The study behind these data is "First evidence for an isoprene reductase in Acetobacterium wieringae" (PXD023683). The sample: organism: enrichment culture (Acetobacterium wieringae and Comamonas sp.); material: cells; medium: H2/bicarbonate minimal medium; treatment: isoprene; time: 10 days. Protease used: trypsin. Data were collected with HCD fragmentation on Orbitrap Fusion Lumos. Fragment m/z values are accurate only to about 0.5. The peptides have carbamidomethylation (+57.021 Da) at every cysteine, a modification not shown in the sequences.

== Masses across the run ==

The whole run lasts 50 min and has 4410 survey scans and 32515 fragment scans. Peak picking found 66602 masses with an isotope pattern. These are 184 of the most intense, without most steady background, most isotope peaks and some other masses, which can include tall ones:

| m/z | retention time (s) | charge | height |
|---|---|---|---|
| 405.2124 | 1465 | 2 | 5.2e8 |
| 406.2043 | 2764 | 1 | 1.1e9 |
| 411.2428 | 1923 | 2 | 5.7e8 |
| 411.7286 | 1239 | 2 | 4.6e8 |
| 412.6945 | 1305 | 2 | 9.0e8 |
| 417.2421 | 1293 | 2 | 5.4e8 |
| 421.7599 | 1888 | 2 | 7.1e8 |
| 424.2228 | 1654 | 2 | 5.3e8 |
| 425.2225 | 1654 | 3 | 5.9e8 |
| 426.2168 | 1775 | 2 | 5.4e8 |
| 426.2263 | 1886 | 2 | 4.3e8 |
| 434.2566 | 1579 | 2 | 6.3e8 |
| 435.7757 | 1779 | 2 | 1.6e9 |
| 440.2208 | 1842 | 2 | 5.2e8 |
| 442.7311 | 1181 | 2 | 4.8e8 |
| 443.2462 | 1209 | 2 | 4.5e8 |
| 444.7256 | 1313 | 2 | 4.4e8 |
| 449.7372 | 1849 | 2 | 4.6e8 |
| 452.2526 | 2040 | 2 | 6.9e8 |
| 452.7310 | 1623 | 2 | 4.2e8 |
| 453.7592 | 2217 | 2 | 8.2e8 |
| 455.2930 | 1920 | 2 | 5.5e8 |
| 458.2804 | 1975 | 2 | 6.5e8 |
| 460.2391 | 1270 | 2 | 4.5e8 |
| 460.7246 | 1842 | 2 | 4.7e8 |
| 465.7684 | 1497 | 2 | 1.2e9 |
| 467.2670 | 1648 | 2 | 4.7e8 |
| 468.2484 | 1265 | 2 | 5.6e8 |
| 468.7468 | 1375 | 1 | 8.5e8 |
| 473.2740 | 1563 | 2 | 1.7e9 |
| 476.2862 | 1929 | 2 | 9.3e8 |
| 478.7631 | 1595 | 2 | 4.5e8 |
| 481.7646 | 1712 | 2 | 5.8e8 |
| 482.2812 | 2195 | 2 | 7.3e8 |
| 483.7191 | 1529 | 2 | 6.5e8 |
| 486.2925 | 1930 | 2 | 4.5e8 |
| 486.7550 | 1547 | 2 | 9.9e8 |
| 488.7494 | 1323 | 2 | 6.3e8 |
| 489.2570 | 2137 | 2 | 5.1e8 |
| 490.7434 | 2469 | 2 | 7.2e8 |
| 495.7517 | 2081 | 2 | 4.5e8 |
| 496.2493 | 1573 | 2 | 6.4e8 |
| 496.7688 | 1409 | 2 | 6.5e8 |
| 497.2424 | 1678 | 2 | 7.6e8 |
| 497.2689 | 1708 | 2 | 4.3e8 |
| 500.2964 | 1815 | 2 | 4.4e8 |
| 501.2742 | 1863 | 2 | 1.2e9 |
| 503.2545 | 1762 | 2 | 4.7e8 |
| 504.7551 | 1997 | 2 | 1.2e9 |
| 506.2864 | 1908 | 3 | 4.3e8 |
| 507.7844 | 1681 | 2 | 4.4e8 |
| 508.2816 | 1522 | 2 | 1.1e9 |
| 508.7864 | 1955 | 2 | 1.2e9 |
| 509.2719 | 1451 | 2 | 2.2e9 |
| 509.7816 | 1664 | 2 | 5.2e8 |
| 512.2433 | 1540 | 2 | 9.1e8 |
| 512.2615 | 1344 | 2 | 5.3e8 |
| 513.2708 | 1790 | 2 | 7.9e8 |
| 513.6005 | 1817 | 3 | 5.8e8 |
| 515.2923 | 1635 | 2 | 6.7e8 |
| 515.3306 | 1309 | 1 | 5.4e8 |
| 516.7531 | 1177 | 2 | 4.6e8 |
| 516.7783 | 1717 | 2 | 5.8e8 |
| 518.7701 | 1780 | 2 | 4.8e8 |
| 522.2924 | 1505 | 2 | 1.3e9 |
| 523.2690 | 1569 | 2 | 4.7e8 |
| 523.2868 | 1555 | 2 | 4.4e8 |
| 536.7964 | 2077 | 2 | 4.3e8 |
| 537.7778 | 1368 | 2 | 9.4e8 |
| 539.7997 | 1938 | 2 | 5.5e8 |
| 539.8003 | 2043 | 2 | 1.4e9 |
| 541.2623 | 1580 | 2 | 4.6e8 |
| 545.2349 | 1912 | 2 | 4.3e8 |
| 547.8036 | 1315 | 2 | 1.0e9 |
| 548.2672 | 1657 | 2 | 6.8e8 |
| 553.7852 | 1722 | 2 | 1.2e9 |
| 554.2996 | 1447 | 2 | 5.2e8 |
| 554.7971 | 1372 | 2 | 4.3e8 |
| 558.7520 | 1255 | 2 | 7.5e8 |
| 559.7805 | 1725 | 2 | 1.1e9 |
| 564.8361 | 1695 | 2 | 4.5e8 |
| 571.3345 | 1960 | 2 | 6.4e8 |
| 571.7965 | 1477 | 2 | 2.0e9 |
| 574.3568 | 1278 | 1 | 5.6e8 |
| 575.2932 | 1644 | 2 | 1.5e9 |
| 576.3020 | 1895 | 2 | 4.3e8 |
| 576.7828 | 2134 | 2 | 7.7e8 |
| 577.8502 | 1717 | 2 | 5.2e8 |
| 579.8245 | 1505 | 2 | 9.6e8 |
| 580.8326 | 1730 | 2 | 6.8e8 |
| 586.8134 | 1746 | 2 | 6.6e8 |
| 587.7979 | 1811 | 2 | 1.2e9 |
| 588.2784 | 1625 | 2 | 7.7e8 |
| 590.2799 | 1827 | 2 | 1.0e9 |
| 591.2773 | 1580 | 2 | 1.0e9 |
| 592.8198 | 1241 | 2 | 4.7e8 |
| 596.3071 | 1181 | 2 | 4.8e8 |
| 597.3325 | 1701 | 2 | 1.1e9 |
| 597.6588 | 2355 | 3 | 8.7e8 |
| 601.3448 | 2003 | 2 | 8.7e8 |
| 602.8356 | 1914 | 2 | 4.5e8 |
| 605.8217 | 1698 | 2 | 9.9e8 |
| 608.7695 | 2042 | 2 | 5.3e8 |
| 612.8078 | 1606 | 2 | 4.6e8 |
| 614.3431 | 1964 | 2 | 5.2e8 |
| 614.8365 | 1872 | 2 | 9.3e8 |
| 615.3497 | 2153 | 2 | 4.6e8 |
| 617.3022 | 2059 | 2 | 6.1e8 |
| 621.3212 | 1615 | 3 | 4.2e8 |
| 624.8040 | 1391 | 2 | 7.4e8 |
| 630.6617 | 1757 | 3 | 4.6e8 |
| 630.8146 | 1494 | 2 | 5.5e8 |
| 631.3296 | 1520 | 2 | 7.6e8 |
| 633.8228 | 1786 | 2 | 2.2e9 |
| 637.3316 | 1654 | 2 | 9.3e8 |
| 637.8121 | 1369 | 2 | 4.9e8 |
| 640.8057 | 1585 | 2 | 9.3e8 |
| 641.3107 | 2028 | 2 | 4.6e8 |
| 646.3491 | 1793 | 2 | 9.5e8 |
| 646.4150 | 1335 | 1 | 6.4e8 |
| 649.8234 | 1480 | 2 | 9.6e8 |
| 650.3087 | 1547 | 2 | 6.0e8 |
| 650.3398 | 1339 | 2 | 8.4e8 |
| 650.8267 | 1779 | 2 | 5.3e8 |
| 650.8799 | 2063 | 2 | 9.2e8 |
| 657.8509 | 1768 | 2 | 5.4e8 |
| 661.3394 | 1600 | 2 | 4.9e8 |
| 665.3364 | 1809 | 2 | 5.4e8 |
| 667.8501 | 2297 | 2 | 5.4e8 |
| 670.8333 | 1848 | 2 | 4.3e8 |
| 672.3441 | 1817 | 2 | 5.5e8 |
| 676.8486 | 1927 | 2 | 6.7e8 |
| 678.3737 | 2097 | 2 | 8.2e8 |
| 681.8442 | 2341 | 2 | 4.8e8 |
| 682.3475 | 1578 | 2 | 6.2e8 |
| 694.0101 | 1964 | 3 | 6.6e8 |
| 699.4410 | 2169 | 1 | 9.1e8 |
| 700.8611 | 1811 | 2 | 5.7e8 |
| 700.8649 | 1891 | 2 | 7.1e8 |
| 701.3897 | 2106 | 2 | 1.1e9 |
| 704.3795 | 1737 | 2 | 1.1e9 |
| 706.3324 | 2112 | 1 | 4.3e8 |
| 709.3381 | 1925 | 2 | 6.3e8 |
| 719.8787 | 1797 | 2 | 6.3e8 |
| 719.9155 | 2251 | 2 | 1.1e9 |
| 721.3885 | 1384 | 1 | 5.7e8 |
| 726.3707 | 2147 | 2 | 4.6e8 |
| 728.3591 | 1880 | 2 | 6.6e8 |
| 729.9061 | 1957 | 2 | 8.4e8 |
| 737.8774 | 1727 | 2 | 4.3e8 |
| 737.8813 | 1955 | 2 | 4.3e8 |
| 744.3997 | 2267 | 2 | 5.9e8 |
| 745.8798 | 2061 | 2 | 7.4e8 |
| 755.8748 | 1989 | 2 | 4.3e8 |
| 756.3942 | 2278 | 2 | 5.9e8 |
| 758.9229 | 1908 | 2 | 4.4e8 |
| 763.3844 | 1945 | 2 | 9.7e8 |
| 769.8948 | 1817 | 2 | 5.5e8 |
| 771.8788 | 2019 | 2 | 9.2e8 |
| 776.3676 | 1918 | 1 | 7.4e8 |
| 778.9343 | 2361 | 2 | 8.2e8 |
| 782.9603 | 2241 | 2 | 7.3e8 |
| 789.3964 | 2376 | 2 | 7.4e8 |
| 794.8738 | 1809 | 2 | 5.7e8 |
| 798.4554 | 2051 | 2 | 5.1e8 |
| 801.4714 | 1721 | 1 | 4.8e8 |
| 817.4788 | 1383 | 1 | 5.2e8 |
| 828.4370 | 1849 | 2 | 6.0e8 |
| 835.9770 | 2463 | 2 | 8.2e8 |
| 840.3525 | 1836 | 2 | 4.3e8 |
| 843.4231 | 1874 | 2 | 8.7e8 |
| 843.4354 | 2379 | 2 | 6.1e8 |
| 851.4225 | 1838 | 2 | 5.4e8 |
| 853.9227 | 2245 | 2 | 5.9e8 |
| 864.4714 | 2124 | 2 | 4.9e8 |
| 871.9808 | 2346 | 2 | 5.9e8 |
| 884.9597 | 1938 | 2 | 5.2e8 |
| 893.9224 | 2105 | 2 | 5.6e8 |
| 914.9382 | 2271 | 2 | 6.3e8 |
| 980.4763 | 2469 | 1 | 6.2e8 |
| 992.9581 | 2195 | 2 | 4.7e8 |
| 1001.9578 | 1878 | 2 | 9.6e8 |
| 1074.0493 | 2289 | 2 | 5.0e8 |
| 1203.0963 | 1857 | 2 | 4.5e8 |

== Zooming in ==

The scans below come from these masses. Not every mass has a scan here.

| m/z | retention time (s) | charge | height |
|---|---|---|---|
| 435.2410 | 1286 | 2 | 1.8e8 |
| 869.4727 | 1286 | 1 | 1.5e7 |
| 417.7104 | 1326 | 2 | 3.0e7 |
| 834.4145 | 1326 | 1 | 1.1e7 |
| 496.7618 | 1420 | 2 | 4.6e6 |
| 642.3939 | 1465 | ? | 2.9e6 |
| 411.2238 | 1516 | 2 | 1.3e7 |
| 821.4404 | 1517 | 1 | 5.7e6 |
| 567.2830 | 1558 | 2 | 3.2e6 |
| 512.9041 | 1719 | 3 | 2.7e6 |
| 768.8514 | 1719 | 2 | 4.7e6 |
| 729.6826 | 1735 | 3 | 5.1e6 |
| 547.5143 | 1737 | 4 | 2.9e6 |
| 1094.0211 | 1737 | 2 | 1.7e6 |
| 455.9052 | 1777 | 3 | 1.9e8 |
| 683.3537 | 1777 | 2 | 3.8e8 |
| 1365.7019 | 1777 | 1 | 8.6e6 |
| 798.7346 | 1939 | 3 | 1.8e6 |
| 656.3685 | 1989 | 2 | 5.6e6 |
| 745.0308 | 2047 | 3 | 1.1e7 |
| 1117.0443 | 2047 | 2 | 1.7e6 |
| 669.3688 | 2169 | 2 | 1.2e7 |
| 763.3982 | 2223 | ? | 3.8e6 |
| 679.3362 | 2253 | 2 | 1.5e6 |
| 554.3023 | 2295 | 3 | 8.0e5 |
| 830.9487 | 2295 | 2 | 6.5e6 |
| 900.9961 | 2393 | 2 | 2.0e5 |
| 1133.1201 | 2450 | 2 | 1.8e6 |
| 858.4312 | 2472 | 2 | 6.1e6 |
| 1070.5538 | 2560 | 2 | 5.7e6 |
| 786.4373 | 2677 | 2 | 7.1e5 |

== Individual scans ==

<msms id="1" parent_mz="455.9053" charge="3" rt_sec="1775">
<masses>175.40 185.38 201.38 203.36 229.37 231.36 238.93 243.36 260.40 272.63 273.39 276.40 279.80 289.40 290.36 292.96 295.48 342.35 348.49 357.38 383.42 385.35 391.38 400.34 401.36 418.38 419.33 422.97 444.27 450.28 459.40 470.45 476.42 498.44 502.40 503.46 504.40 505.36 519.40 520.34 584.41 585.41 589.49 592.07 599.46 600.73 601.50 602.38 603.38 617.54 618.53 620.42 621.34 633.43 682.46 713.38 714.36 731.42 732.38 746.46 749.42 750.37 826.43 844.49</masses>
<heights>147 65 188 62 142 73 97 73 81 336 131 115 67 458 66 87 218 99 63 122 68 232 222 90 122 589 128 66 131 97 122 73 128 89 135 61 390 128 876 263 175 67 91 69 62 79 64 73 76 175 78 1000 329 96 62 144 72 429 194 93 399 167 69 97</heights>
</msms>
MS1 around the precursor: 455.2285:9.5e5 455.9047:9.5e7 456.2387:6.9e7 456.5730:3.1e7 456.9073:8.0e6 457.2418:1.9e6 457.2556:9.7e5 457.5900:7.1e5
Assigned peaks:
ion	m/z
y1+	175.40
y2+	289.40
y3+	418.38
y4+	519.40
y4++	260.40
y5+	620.42
y6+	749.42
b2+	276.40
b3+	391.38
b4+	504.40
b5+	617.54
b6+	746.46
y3-H2O+	400.34
y4-NH3+	502.40
y5-NH3+	603.38
y7-H2O++	422.97
b5-H2O+	599.46
a4+	476.42
prec-H2O+++	450.28
y3+ 13C	419.33
y4-NH3+ 13C	503.46
b4+ 13C	505.36
y4+ 13C	520.34
b5+ 13C	618.53
y5+ 13C	621.34
y6+ 13C	750.37
Sequence: FKDILETTENR (confidence 0.99)

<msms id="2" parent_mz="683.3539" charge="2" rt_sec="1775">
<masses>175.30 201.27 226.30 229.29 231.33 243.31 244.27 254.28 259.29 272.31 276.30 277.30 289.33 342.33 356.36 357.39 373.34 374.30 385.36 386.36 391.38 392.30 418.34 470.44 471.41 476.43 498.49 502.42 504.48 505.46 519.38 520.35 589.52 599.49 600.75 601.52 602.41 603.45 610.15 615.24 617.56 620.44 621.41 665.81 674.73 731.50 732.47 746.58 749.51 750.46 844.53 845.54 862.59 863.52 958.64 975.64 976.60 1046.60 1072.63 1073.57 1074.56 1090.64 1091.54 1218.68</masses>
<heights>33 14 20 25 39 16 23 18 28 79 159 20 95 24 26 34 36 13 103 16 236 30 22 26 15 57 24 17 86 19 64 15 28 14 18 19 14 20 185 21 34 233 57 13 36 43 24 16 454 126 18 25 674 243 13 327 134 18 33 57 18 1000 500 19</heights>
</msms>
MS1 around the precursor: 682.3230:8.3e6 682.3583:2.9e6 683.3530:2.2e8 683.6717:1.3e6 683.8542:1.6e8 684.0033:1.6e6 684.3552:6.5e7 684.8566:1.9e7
The same neutral mass as scan 1, at another charge and at about the same time. Recurring here: scan 1's b5+, b6+, y1+, y2+, y3+, y4+, y5+ and y6+.
Assigned peaks:
ion	m/z
y1+	175.30
y2+	289.33
y3+	418.34
y4+	519.38
y5+	620.44
y6+	749.51
y7+	862.59
y8+	975.64
y9+	1090.64
y10++	610.15
b2+	276.30
b3+	391.38
b4+	504.48
b5+	617.56
b6+	746.58
y2-NH3+	272.31
y5-NH3+	603.45
y6-H2O+	731.50
y7-NH3+	845.54
y9-H2O+	1072.63
y9-NH3+	1073.57
b2-NH3+	259.29
b3-H2O+	373.34
b5-H2O+	599.49
a4+	476.43
a5+	589.52
b3+ 13C	392.30
b4+ 13C	505.46
y4+ 13C	520.35
y5+ 13C	621.41
y6+ 13C	750.46
y7+ 13C	863.52
y8+ 13C	976.60
y9-NH3+ 13C	1074.56
y9+ 13C	1091.54
Sequence: FKDILETTENR (confidence 0.99)

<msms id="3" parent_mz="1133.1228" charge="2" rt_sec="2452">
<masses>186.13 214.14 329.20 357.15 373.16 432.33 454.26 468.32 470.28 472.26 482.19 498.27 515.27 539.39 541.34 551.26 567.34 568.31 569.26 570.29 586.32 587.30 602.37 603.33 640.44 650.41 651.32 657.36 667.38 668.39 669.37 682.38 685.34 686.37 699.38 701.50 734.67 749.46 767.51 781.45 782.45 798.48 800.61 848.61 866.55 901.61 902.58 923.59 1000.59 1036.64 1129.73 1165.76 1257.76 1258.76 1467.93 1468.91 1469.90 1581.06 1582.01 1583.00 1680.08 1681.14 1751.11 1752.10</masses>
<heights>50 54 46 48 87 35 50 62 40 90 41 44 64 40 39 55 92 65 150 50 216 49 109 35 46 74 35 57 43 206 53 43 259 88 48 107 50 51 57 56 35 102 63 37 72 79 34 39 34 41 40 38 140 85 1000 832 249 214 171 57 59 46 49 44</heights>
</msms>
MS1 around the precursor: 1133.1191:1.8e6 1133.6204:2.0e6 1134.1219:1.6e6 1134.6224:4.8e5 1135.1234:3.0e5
Assigned peaks:
ion	m/z
y4+	432.33
y6+	602.37
y7+	701.50
y8+	800.61
y9+	901.61
y10+	1000.59
y11+	1129.73
y13+	1257.76
y15+	1467.93
y15++	734.67
y16+	1581.06
y17+	1680.08
y18+	1751.11
b2+	214.14
b3+	329.20
b5+	515.27
b6+	586.32
b7+	685.34
b8+	798.48
b5-NH3+	498.27
b6-NH3+	569.26
b7-H2O+	667.38
b7-NH3+	668.39
b8-NH3+	781.45
a2+	186.13
a7+	657.36
b6-NH3+ 13C	570.29
b6+ 13C	587.30
y6+ 13C	603.33
b7-NH3+ 13C	669.37
b7+ 13C	686.37
b8-NH3+ 13C	782.45
y9+ 13C	902.58
y13+ 13C	1258.76
y15+ 13C	1468.91
y16+ 13C	1582.01
y17+ 13C	1681.14
y18+ 13C	1752.10
Sequence: NVDGEAVIPIGAEVTVVGIEGVK (confidence 0.99)

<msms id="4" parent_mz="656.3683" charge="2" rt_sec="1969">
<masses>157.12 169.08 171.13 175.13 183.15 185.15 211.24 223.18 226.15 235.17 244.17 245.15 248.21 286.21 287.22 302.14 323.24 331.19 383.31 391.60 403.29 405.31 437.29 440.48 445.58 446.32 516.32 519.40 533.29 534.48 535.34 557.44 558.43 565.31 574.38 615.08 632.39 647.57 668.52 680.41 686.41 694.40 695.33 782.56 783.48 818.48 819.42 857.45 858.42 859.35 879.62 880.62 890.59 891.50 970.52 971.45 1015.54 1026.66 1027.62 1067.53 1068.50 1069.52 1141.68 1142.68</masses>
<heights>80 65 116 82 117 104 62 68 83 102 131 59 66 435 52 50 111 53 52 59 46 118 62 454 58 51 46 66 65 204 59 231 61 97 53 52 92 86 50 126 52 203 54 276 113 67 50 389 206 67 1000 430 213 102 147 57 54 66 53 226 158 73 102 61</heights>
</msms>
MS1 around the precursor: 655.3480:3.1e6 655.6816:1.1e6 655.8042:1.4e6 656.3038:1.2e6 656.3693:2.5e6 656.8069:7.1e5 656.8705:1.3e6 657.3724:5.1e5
Assigned peaks:
ion	m/z
y2+	248.21
y5+	557.44
y7+	782.56
y8+	879.62
y8++	440.48
y9+	1026.66
y10+	1141.68
b2+	171.13
b3+	286.21
y6-NH3+	668.52
a4+	405.31
prec-H2O++	647.57
y5+ 13C	558.43
y7+ 13C	783.48
y8+ 13C	880.62
y9+ 13C	1027.62
y10+ 13C	1142.68
Sequence: VADFPPQPVITK (confidence 0.99)

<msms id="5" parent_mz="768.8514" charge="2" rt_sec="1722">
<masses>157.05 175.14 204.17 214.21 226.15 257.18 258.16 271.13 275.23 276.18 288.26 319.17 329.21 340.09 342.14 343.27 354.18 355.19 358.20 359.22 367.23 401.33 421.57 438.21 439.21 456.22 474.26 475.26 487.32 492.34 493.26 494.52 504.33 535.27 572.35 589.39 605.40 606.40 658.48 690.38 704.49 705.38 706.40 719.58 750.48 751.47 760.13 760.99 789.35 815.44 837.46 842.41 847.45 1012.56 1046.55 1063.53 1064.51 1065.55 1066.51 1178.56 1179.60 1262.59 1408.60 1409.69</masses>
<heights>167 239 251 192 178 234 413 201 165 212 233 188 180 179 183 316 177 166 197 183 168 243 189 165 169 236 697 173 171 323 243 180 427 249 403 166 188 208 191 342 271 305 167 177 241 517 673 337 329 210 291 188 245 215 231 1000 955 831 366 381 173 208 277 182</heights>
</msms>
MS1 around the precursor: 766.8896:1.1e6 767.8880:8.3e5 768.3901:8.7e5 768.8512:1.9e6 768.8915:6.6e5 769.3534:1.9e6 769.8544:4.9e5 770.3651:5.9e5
Assigned peaks:
ion	m/z
y2+	275.23
y4+	504.33
y5+	690.38
y6+	837.46
y8+	1063.53
y9+	1178.56
y11+	1408.60
b3+	359.22
b4+	474.26
b7+	847.45
b10+	1262.59
y2-H2O+	257.18
y2-NH3+	258.16
y4-NH3+	487.32
y8-NH3+	1046.55
b3-NH3+	342.14
b4-H2O+	456.22
prec-H2O++	760.13
b4+ 13C	475.26
y9+ 13C	1179.60
y11+ 13C	1409.69
Sequence: KTEDPEFWNDQK (confidence 0.99)

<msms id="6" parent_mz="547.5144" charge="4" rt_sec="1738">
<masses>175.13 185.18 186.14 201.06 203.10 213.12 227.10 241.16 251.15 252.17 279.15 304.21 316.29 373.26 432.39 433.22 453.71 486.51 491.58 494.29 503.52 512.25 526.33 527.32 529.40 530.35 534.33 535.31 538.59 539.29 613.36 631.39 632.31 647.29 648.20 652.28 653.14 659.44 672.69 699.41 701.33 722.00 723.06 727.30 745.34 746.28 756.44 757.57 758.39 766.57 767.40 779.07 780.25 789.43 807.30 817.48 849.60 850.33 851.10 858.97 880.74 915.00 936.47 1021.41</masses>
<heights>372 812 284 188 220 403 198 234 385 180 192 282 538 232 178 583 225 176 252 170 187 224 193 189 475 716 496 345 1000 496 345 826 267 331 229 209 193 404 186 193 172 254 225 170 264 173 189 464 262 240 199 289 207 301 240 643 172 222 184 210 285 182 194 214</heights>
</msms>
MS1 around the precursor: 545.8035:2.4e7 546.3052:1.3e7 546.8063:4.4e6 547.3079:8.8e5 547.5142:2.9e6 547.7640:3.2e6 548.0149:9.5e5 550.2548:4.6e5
Assigned peaks:
ion	m/z
y1+	175.13
y2+	304.21
y3+	433.22
y4+	534.33
y5+	631.39
y5++	316.29
y6+	745.34
y6++	373.26
y8+	1021.41
y12++	766.57
y14++	858.97
b2+	213.12
b12++	722.00
b13++	779.07
y6-H2O+	727.30
a2+	185.18
y5+ 13C	632.31
Sequence: IVEEGKPEHFFENPTEER (confidence 0.99)

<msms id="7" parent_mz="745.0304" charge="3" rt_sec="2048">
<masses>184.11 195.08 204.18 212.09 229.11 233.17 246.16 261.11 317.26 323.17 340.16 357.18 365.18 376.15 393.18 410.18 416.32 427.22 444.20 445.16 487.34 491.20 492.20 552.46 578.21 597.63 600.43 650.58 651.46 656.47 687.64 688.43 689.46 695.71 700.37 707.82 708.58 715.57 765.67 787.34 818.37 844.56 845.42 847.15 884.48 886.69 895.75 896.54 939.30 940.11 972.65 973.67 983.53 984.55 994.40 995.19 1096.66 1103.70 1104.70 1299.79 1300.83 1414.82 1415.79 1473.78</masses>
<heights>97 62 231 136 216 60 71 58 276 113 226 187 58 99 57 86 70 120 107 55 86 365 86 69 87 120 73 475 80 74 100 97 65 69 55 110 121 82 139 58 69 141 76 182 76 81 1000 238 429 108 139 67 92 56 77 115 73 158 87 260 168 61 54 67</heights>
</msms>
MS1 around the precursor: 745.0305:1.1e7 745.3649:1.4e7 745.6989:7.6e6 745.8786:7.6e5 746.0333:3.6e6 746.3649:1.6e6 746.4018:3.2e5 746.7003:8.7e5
Assigned peaks:
ion	m/z
y2+	204.18
y3+	317.26
y4+	416.32
y5+	487.34
y6+	600.43
y7+	715.57
y8+	844.56
y9+	972.65
y10+	1103.70
y10++	552.46
y12+	1299.79
y12++	650.58
y13+	1414.82
y13++	707.82
y14++	765.67
y15++	847.15
y16++	895.75
y16+++	597.63
y17++	939.30
b2+	229.11
b3+	357.18
b4+	444.20
b7++	410.18
y16-H2O++	886.69
b2-NH3+	212.09
b3-NH3+	340.16
b4-NH3+	427.22
y8+ 13C	845.42
y9+ 13C	973.67
y10+ 13C	1104.70
y12+ 13C	1300.83
y13+ 13C	1415.79
Sequence: NNQSPYDDPVMKEDIAVLGK (confidence 0.99)

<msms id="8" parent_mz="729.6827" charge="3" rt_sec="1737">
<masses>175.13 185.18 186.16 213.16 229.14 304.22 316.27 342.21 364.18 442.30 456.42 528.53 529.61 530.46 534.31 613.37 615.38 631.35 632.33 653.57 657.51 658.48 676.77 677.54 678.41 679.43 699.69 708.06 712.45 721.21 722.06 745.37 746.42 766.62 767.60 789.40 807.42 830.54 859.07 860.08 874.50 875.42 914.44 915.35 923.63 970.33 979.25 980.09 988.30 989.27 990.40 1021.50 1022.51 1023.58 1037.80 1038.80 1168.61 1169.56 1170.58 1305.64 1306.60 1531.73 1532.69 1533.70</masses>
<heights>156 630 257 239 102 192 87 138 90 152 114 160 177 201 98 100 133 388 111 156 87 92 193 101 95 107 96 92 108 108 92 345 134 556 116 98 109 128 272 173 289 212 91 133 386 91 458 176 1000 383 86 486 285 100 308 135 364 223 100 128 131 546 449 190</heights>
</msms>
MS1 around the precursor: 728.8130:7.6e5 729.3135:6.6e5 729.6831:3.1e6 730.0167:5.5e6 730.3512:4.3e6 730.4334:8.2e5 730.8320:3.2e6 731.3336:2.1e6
Same neutral mass as scan 6, at another charge and at about the same time. Recurring here: that scan's y2+, y4+, y5+, y5++, y6+, y8+, y12++ and y14++.
Assigned peaks:
ion	m/z
y1+	175.13
y2+	304.22
y4+	534.31
y5+	631.35
y5++	316.27
y6+	745.37
y7+	874.50
y8+	1021.50
y9+	1168.61
y10+	1305.64
y10++	653.57
y12+	1531.73
y12++	766.62
y13++	830.54
y14++	859.07
y15++	923.63
y16++	988.30
y17++	1037.80
b2+	213.16
b3+	342.21
b11++	657.51
y5-H2O+	613.37
y15-H2O++	914.44
a2+	185.18
y5+ 13C	632.33
y6+ 13C	746.42
y8+ 13C	1022.51
y9+ 13C	1169.56
y10+ 13C	1306.60
y12+ 13C	1532.69
Sequence: IVEEGKPEHFFENPTEER (confidence 0.99)

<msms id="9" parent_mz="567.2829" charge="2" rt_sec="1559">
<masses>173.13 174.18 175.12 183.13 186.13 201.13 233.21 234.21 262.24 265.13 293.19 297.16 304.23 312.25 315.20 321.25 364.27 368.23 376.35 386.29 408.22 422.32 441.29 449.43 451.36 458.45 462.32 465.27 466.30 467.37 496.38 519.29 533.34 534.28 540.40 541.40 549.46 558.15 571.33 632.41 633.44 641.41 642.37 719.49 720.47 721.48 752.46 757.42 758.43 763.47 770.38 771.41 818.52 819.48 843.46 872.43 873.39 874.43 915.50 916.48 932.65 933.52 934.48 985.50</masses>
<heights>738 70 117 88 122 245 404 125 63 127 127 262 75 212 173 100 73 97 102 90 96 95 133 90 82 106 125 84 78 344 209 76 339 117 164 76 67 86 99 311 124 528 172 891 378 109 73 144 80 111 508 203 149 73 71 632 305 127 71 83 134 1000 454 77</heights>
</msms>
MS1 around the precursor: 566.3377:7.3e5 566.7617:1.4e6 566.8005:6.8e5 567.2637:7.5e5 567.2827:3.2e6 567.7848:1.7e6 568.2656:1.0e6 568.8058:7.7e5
Assigned peaks:
ion	m/z
y1+	175.12
y2+	312.25
y3+	441.29
y4+	540.40
y5+	641.41
y5++	321.25
y6+	770.38
y7+	933.52
y7++	467.37
b2+	201.13
b3+	364.27
y6-H2O+	752.46
y7-H2O+	915.50
y7-NH3+	916.48
b2-H2O+	183.13
a2+	173.13
a4+	465.27
y4+ 13C	541.40
y5+ 13C	642.37
y6+ 13C	771.41
y7+ 13C	934.48
Sequence: SIYETVEHR (confidence 0.98)

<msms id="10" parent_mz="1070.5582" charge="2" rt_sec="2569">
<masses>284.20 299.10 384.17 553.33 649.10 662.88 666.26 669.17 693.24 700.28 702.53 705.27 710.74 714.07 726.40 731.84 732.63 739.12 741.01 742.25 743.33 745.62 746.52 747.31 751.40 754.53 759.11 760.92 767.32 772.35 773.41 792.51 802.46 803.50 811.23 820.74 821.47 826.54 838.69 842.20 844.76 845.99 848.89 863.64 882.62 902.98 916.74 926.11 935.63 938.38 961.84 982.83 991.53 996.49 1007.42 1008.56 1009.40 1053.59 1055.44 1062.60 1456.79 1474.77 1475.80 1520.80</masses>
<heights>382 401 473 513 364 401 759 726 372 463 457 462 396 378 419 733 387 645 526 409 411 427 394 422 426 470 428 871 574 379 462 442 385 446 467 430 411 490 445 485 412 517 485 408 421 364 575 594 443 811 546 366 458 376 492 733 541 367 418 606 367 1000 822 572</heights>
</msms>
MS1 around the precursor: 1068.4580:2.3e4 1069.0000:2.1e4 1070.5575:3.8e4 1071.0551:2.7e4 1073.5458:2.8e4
Assigned peaks: no assignments
Sequence: no reliable match

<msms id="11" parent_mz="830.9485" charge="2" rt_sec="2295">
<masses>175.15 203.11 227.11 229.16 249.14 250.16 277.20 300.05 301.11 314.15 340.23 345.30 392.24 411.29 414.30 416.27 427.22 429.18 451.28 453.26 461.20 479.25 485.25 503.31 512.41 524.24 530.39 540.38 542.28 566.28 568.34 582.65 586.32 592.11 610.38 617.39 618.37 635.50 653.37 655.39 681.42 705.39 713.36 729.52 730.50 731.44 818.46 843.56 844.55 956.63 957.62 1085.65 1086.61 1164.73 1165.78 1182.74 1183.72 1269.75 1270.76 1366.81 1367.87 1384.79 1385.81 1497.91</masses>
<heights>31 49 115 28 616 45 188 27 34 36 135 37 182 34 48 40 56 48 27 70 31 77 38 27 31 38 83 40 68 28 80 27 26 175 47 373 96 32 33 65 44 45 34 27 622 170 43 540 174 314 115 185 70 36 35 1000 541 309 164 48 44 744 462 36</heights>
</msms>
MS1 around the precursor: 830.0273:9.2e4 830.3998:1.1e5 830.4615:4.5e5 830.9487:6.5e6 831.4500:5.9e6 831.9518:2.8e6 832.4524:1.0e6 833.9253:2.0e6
Assigned peaks:
ion	m/z
y1+	175.15
y3+	345.30
y4+	416.27
y5+	530.39
y6+	617.39
y7+	730.50
y8+	843.56
y9+	956.63
y10+	1085.65
y11+	1182.74
y11++	592.11
y12+	1269.75
y12++	635.50
y13+	1384.79
y14+	1497.91
b2+	277.20
b3+	392.24
b4+	479.25
b6+	705.39
b7+	818.46
y5-H2O+	512.41
y7-NH3+	713.36
y11-H2O+	1164.73
y13-H2O+	1366.81
b4-H2O+	461.20
a2+	249.14
a4+	451.28
y6+ 13C	618.37
y7+ 13C	731.44
y8+ 13C	844.55
y9+ 13C	957.62
y10+ 13C	1086.61
y11+ 13C	1183.72
y12+ 13C	1270.76
y13-H2O+ 13C	1367.87
y13+ 13C	1385.81
Sequence: YIDSPELIISNAGLR (confidence 0.99)

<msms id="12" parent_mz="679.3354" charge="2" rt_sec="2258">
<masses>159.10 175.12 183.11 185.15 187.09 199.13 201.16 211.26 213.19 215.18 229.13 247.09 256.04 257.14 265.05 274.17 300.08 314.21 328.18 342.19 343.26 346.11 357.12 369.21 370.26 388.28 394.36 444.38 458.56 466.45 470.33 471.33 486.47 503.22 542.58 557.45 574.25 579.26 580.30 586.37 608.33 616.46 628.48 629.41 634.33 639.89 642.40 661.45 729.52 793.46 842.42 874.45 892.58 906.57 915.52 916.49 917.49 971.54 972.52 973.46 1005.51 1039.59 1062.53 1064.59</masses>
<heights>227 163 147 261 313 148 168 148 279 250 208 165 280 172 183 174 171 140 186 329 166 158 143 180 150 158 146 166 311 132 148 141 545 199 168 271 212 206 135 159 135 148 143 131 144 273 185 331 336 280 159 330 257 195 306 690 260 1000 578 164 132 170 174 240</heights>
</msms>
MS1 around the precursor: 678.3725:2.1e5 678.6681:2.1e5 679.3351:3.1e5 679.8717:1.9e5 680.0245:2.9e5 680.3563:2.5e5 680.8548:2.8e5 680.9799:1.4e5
Assigned peaks:
ion	m/z
y1+	175.12
y3+	388.28
y4+	503.22
y5+	574.25
y8+	874.45
y9+	971.54
y9++	486.47
y11++	586.37
b2+	274.17
b2-H2O+	256.04
b3-H2O+	369.21
y9+ 13C	972.52
Sequence: WSLPGGWADVNR (confidence 0.98)

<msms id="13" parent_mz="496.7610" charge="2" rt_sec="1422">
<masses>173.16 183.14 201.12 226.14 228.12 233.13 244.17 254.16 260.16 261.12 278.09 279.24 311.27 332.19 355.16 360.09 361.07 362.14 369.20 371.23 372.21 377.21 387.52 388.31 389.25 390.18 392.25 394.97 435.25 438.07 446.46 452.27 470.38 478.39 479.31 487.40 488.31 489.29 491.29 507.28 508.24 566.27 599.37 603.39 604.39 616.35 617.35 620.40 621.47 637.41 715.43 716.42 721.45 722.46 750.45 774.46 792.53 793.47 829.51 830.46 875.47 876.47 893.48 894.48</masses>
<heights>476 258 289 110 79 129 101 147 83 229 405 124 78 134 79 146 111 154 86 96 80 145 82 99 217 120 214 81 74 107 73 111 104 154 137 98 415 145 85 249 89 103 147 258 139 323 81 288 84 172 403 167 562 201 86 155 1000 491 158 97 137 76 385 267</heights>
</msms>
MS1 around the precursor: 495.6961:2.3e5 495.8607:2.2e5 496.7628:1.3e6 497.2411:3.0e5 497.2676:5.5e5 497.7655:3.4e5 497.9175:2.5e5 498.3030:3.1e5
Assigned peaks:
ion	m/z
y3+	389.25
y4+	488.31
y5+	616.35
y6+	715.43
y7+	829.51
b2+	278.09
b3+	377.21
y2-NH3+	244.17
y3-H2O+	371.23
y5-NH3+	599.37
b2-H2O+	260.16
b3-NH3+	360.09
b2-NH3+ or y2+	261.12
y4+ 13C	489.29
y5+ 13C	617.35
y6+ 13C	716.42
y7+ 13C	830.46
Sequence: YNVQVQNK (confidence 0.99)

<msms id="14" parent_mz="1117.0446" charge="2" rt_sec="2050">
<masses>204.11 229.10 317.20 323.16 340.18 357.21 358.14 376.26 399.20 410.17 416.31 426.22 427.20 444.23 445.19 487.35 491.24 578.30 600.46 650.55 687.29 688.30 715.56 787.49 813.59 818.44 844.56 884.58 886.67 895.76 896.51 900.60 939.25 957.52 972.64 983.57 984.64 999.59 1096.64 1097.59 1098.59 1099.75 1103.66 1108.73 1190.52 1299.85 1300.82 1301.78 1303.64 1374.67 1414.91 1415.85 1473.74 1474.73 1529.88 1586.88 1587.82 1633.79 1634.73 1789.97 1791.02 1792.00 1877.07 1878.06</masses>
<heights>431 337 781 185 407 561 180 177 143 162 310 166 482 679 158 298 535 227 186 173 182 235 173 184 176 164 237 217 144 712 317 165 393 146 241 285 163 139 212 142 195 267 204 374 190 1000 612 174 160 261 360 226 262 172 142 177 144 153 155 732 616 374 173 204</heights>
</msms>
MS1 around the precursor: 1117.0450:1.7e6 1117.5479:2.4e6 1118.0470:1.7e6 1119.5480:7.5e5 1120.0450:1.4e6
Same neutral mass as scan 7, at another charge and at about the same time. The peaks in common include scan 7's y8+, y9+, y10+, y12+, y12++, y13+, y16++ and y17++.
Assigned peaks:
ion	m/z
y2+	204.11
y3+	317.20
y4+	416.31
y5+	487.35
y6+	600.46
y7+	715.56
y8+	844.56
y9+	972.64
y10+	1103.66
y12+	1299.85
y12++	650.55
y13+	1414.91
y14+	1529.88
y16+	1789.97
y16++	895.76
y17+	1877.07
y17++	939.25
b2+	229.10
b3+	357.21
b4+	444.23
b14+	1633.79
y16-H2O++	886.67
b3-NH3+	340.18
b4-H2O+	426.22
b4-NH3+	427.20
b6-NH3+	687.29
b3+ 13C	358.14
b4+ 13C	445.19
y12+ 13C	1300.82
y13+ 13C	1415.85
b14+ 13C	1634.73
y16+ 13C	1791.02
y17+ 13C	1878.06
Sequence: NNQSPYDDPVMKEDIAVLGK (confidence 0.99)

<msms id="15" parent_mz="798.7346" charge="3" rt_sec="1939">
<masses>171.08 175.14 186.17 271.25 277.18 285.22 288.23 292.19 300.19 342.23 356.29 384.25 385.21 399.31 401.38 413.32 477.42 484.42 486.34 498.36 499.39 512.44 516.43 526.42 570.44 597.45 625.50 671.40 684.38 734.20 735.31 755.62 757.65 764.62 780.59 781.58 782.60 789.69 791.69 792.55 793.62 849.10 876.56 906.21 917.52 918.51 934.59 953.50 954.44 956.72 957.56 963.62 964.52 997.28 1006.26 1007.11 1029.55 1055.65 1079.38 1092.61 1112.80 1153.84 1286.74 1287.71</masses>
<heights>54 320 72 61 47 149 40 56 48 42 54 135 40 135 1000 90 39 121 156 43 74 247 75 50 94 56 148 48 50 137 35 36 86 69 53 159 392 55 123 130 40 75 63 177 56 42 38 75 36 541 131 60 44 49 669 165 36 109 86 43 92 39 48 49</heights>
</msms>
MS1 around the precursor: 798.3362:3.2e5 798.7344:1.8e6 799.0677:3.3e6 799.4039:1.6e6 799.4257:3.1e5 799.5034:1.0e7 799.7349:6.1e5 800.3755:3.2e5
Assigned peaks:
ion	m/z
y1+	175.14
y8++	477.42
y12++	684.38
y13++	734.20
y14++	791.69
y15++	849.10
y16++	906.21
y17++	956.72
y18++	1006.26
y19++	1055.65
y20++	1112.80
b2+	171.08
b3+	285.22
b4+	384.25
y14-H2O++	782.60
a4+	356.29
b4+ 13C	385.21
Sequence: VANVVTNDDVAVEDSLYTTGRR (confidence 0.99)

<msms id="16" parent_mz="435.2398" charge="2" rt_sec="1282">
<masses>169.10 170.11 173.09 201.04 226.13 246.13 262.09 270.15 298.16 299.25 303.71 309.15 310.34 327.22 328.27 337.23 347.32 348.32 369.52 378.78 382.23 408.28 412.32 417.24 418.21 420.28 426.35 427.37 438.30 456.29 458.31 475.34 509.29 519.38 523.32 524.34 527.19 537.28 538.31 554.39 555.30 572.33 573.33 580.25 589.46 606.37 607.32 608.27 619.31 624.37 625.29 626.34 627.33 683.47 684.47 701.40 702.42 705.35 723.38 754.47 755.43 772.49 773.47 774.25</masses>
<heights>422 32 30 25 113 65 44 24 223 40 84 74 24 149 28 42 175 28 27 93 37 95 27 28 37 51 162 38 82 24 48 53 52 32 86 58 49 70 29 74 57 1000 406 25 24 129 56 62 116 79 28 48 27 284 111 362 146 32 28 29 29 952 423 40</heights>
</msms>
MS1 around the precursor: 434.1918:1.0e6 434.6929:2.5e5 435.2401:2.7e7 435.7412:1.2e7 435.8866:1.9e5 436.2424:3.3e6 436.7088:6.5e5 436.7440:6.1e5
Assigned peaks:
ion	m/z
y2+	246.13
y3+	347.32
y4+	475.34
y5+	572.33
y6+	701.40
y7+	772.49
b2+	169.10
b3+	298.16
b5+	523.32
b6+	624.37
b7+	723.38
y4-NH3+	458.31
y5-H2O+	554.39
y6-H2O+	683.47
y7-H2O+	754.47
y7-NH3+	755.43
b6-H2O+	606.37
b7-H2O+	705.35
a3+	270.15
prec-H2O++	426.35
y5+ 13C	573.33
b6+ 13C	625.29
y6-H2O+ 13C	684.47
y6+ 13C	702.42
y7+ 13C	773.47
Sequence: PAEPQTVK (confidence 0.99)

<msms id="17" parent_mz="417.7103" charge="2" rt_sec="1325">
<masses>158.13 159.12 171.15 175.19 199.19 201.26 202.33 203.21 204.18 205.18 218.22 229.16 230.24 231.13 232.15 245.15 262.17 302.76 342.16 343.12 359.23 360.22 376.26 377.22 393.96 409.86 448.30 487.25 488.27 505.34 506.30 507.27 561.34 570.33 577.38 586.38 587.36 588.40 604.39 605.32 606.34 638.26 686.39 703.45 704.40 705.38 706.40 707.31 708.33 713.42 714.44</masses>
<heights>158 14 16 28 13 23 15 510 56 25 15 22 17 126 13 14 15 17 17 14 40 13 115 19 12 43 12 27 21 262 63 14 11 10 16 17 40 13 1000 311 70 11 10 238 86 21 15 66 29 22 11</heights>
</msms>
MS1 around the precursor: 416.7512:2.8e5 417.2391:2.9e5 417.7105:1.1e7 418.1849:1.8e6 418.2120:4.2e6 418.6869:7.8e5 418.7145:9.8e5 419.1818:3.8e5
Assigned peaks:
ion	m/z
y1+	175.19
y3+	376.26
y4+	505.34
y5+	604.39
y6+	703.45
b2+	231.13
y1-NH3+	158.13
y3-NH3+	359.23
y4-H2O+	487.25
y5-NH3+	587.36
a2+	203.21
y3-NH3+ 13C	360.22
y3+ 13C	377.22
y4+ 13C	506.30
y5-NH3+ 13C	588.40
y5+ 13C	605.32
y6+ 13C	704.40
Sequence: MVVENSR (confidence 0.99)

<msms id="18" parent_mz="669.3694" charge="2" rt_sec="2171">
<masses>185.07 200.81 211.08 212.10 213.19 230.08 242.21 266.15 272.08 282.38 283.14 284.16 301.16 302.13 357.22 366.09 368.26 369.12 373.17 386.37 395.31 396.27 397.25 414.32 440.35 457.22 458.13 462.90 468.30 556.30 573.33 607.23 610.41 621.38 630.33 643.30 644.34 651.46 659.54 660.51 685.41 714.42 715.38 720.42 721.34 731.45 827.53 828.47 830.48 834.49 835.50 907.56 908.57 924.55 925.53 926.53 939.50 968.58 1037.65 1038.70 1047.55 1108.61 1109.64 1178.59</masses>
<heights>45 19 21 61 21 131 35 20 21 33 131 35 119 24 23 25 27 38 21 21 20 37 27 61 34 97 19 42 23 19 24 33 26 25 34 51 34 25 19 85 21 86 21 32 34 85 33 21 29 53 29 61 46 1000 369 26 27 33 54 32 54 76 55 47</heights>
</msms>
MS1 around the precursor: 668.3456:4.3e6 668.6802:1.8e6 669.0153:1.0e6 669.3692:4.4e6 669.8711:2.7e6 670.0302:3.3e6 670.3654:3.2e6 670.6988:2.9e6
Assigned peaks:
ion	m/z
y4+	457.22
y5+	643.30
y6+	714.42
y7+	827.53
y8+	924.55
y8++	462.90
y9+	1037.65
y10+	1108.61
b2+	230.08
b3+	301.16
y2-NH3+	272.08
y8-NH3+	907.56
b2-H2O+	212.10
b3-H2O+	283.14
b4-H2O+	396.27
prec-H2O++	660.51
y4+ 13C	458.13
y6+ 13C	715.38
y7+ 13C	828.47
y8+ 13C	925.53
y9+ 13C	1038.70
y10+ 13C	1109.64
Sequence: QTAIPLAWPANR (confidence 0.98)

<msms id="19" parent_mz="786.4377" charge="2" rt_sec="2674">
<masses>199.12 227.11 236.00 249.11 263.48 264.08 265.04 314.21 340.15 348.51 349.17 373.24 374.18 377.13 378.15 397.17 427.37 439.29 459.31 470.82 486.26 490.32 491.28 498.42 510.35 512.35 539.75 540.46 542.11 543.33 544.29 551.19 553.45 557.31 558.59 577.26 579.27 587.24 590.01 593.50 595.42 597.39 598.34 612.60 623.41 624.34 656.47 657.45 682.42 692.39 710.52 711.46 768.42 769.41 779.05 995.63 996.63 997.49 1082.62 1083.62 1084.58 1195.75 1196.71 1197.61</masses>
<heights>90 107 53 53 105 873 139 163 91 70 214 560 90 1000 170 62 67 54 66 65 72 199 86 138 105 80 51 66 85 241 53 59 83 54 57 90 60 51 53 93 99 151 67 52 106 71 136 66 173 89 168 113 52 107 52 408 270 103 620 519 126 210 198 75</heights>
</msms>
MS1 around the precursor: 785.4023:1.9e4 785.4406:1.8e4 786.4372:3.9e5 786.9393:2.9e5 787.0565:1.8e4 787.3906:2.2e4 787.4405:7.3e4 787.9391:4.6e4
Assigned peaks:
ion	m/z
y3+	373.24
y4+	486.26
y5+	543.33
y6+	656.47
y7+	769.41
y9+	995.63
y9++	498.42
y10+	1082.62
y10++	542.11
y11+	1195.75
b2+	264.08
b3+	377.13
b4+	490.32
b5+	577.26
a2+	236.00
a3+	349.17
y3+ 13C	374.18
b3+ 13C	378.15
b4+ 13C	491.28
y5+ 13C	544.29
y6+ 13C	657.45
y9+ 13C	996.63
y10+ 13C	1083.62
y11+ 13C	1196.71
Sequence: [Carbamyl]-GYLISPEILGLPEK (confidence 0.85); else another sequence or form (confidence 0.15)

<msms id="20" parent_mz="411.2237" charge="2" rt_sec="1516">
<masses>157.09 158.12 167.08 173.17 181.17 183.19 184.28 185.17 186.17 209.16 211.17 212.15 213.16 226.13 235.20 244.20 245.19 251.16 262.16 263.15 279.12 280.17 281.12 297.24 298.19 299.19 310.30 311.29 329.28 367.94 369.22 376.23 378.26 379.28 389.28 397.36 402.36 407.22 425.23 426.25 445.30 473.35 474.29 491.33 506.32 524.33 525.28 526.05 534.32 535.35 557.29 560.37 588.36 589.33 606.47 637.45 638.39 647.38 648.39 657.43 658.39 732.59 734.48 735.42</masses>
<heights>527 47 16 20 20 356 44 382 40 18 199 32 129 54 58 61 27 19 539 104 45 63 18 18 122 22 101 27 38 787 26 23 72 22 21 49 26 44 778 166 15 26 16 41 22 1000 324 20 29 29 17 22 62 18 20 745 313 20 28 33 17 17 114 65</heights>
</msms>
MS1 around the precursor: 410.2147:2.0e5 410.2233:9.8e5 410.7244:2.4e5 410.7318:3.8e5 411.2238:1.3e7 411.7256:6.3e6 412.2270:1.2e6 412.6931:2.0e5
Assigned peaks:
ion	m/z
y2+	262.16
y3+	425.23
y4+	524.33
y5+	637.45
y6+	734.48
y6++	367.94
b2+	185.17
b3+	298.19
b4+	397.36
b5+	560.37
y2-H2O+	244.20
y3-H2O+	407.22
y4-H2O+	506.32
y5-H2O++	310.30
b3-H2O+	280.17
b6-H2O+	657.43
a2+	157.09
y3+ 13C	426.25
y4+ 13C	525.28
y5+ 13C	638.39
b6-H2O+ 13C	658.39
y6+ 13C	735.42
Sequence: SPIVYDK (confidence 0.99)

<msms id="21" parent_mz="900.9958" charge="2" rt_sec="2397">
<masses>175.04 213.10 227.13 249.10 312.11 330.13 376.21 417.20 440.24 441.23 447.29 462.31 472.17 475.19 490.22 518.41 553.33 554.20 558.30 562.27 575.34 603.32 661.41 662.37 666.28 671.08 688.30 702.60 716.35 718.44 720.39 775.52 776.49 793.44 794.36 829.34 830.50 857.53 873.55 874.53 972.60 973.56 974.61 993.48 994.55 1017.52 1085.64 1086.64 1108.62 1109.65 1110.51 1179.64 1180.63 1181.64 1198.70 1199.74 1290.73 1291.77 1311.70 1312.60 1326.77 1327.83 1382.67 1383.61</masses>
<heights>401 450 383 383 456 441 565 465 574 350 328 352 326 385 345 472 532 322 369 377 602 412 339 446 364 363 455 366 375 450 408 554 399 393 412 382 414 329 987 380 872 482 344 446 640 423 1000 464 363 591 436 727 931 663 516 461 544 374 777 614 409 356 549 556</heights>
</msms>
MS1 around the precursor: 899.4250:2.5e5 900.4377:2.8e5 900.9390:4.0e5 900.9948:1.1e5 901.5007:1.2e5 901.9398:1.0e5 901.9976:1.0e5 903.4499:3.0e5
Assigned peaks:
ion	m/z
y5+	417.20
y6+	518.41
y8+	702.60
y10+	873.55
y11+	972.60
y12+	1085.64
y13+	1198.70
y14+	1326.77
b3+	376.21
b4+	475.19
b5+	603.32
b6+	716.35
y10+ 13C	874.53
y11+ 13C	973.56
y12+ 13C	1086.64
y13+ 13C	1199.74
y14+ 13C	1327.83
Sequence: YPDVQLIVGNIATGAAAK (confidence 0.99)

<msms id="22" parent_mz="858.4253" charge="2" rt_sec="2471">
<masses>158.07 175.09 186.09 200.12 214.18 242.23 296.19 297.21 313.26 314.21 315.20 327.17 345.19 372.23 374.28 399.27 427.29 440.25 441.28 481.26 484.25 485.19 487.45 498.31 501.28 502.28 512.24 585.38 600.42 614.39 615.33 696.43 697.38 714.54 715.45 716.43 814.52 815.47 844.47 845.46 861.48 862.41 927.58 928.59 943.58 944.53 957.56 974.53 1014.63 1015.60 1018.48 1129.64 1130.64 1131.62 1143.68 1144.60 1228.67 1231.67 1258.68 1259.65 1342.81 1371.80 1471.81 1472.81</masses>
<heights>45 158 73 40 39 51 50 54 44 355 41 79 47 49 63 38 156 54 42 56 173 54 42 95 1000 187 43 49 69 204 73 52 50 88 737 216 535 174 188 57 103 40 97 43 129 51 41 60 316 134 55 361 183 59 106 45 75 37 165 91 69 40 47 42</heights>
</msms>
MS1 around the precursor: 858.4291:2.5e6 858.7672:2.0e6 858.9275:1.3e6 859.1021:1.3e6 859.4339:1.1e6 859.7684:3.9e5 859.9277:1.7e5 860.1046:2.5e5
Assigned peaks:
ion	m/z
y1+	175.09
y3+	374.28
y4+	487.45
y5+	600.42
y6+	715.45
y7+	844.47
y8+	943.58
y9+	1014.63
y10+	1143.68
y11+	1258.68
y12+	1371.80
b3+	345.19
b12+	1342.81
y1-NH3+	158.07
b3-H2O+	327.17
b4-H2O+	440.25
y6+ 13C	716.43
y7+ 13C	845.46
y8+ 13C	944.53
y9+ 13C	1015.60
y10+ 13C	1144.60
y11+ 13C	1259.65
Sequence: ETNLDEAVEDLIAQR (confidence 0.99)

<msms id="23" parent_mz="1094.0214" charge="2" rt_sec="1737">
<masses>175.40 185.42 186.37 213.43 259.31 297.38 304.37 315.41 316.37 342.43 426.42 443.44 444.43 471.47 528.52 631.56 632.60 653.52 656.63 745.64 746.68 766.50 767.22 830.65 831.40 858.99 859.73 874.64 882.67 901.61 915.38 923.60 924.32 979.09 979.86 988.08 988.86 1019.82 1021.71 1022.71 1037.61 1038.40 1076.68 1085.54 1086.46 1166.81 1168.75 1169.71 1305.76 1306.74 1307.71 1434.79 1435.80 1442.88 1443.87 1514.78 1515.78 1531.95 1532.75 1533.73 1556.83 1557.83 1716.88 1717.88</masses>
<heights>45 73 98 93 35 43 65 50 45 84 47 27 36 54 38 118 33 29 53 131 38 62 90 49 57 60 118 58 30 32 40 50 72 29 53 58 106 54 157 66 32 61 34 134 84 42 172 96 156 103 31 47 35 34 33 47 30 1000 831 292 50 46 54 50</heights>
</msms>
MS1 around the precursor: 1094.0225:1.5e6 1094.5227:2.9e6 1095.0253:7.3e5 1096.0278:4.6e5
The same neutral mass as scan 6, at another charge and at about the same time. Shared peaks include scan 6's b2+, y1+, y2+, y5+, y6+, y8+ and y12++.
Assigned peaks:
ion	m/z
y1+	175.40
y2+	304.37
y5+	631.56
y6+	745.64
y7+	874.64
y8+	1021.71
y9+	1168.75
y10+	1305.76
y10++	653.52
y11+	1434.79
y12+	1531.95
y12++	766.50
y13++	830.65
y14+	1716.88
y15++	923.60
y16++	988.08
y17++	1037.61
b2+	213.43
b3+	342.43
b4+	471.47
b5+	528.52
b6+	656.63
b8+	882.67
b9+	1019.82
b10+	1166.81
b12+	1442.88
b13+	1556.83
a2+	185.42
a4+	443.44
y5+ 13C	632.60
y6+ 13C	746.68
y8+ 13C	1022.71
y9+ 13C	1169.71
y10+ 13C	1306.74
y11+ 13C	1435.80
b12+ 13C	1443.87
y12+ 13C	1532.75
b13+ 13C	1557.83
y14+ 13C	1717.88
Sequence: IVEEGKPEHFFENPTEER (confidence 0.99)

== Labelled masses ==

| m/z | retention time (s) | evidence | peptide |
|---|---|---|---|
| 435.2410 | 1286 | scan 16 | PAEPQTVK |
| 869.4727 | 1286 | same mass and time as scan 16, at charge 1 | PAEPQTVK |
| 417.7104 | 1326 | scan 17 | MVVENSR |
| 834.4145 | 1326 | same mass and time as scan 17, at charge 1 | MVVENSR |
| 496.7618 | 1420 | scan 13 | YNVQVQNK |
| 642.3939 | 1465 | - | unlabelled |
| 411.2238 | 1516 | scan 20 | SPIVYDK |
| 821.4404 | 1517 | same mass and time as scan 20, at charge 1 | SPIVYDK |
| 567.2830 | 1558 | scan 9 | SIYETVEHR |
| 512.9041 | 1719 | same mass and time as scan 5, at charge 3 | KTEDPEFWNDQK |
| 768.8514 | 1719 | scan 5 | KTEDPEFWNDQK |
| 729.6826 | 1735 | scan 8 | IVEEGKPEHFFENPTEER |
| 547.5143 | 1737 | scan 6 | IVEEGKPEHFFENPTEER |
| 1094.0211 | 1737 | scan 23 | IVEEGKPEHFFENPTEER |
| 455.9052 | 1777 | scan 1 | FKDILETTENR |
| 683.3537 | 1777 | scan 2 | FKDILETTENR |
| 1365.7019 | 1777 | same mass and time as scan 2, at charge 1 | FKDILETTENR |
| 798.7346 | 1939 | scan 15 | VANVVTNDDVAVEDSLYTTGRR |
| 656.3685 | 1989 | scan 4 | VADFPPQPVITK |
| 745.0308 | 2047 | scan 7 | NNQSPYDDPVMKEDIAVLGK |
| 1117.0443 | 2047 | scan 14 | NNQSPYDDPVMKEDIAVLGK |
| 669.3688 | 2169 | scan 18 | QTAIPLAWPANR |
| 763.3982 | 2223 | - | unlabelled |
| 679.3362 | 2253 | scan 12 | WSLPGGWADVNR |
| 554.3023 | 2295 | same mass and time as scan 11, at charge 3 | YIDSPELIISNAGLR |
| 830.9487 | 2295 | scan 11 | YIDSPELIISNAGLR |
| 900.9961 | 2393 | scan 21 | YPDVQLIVGNIATGAAAK |
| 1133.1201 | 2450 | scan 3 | NVDGEAVIPIGAEVTVVGIEGVK |
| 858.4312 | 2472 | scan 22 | ETNLDEAVEDLIAQR |
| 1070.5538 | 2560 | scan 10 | unlabelled |
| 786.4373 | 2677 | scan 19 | [Carbamyl]-GYLISPEILGLPEK |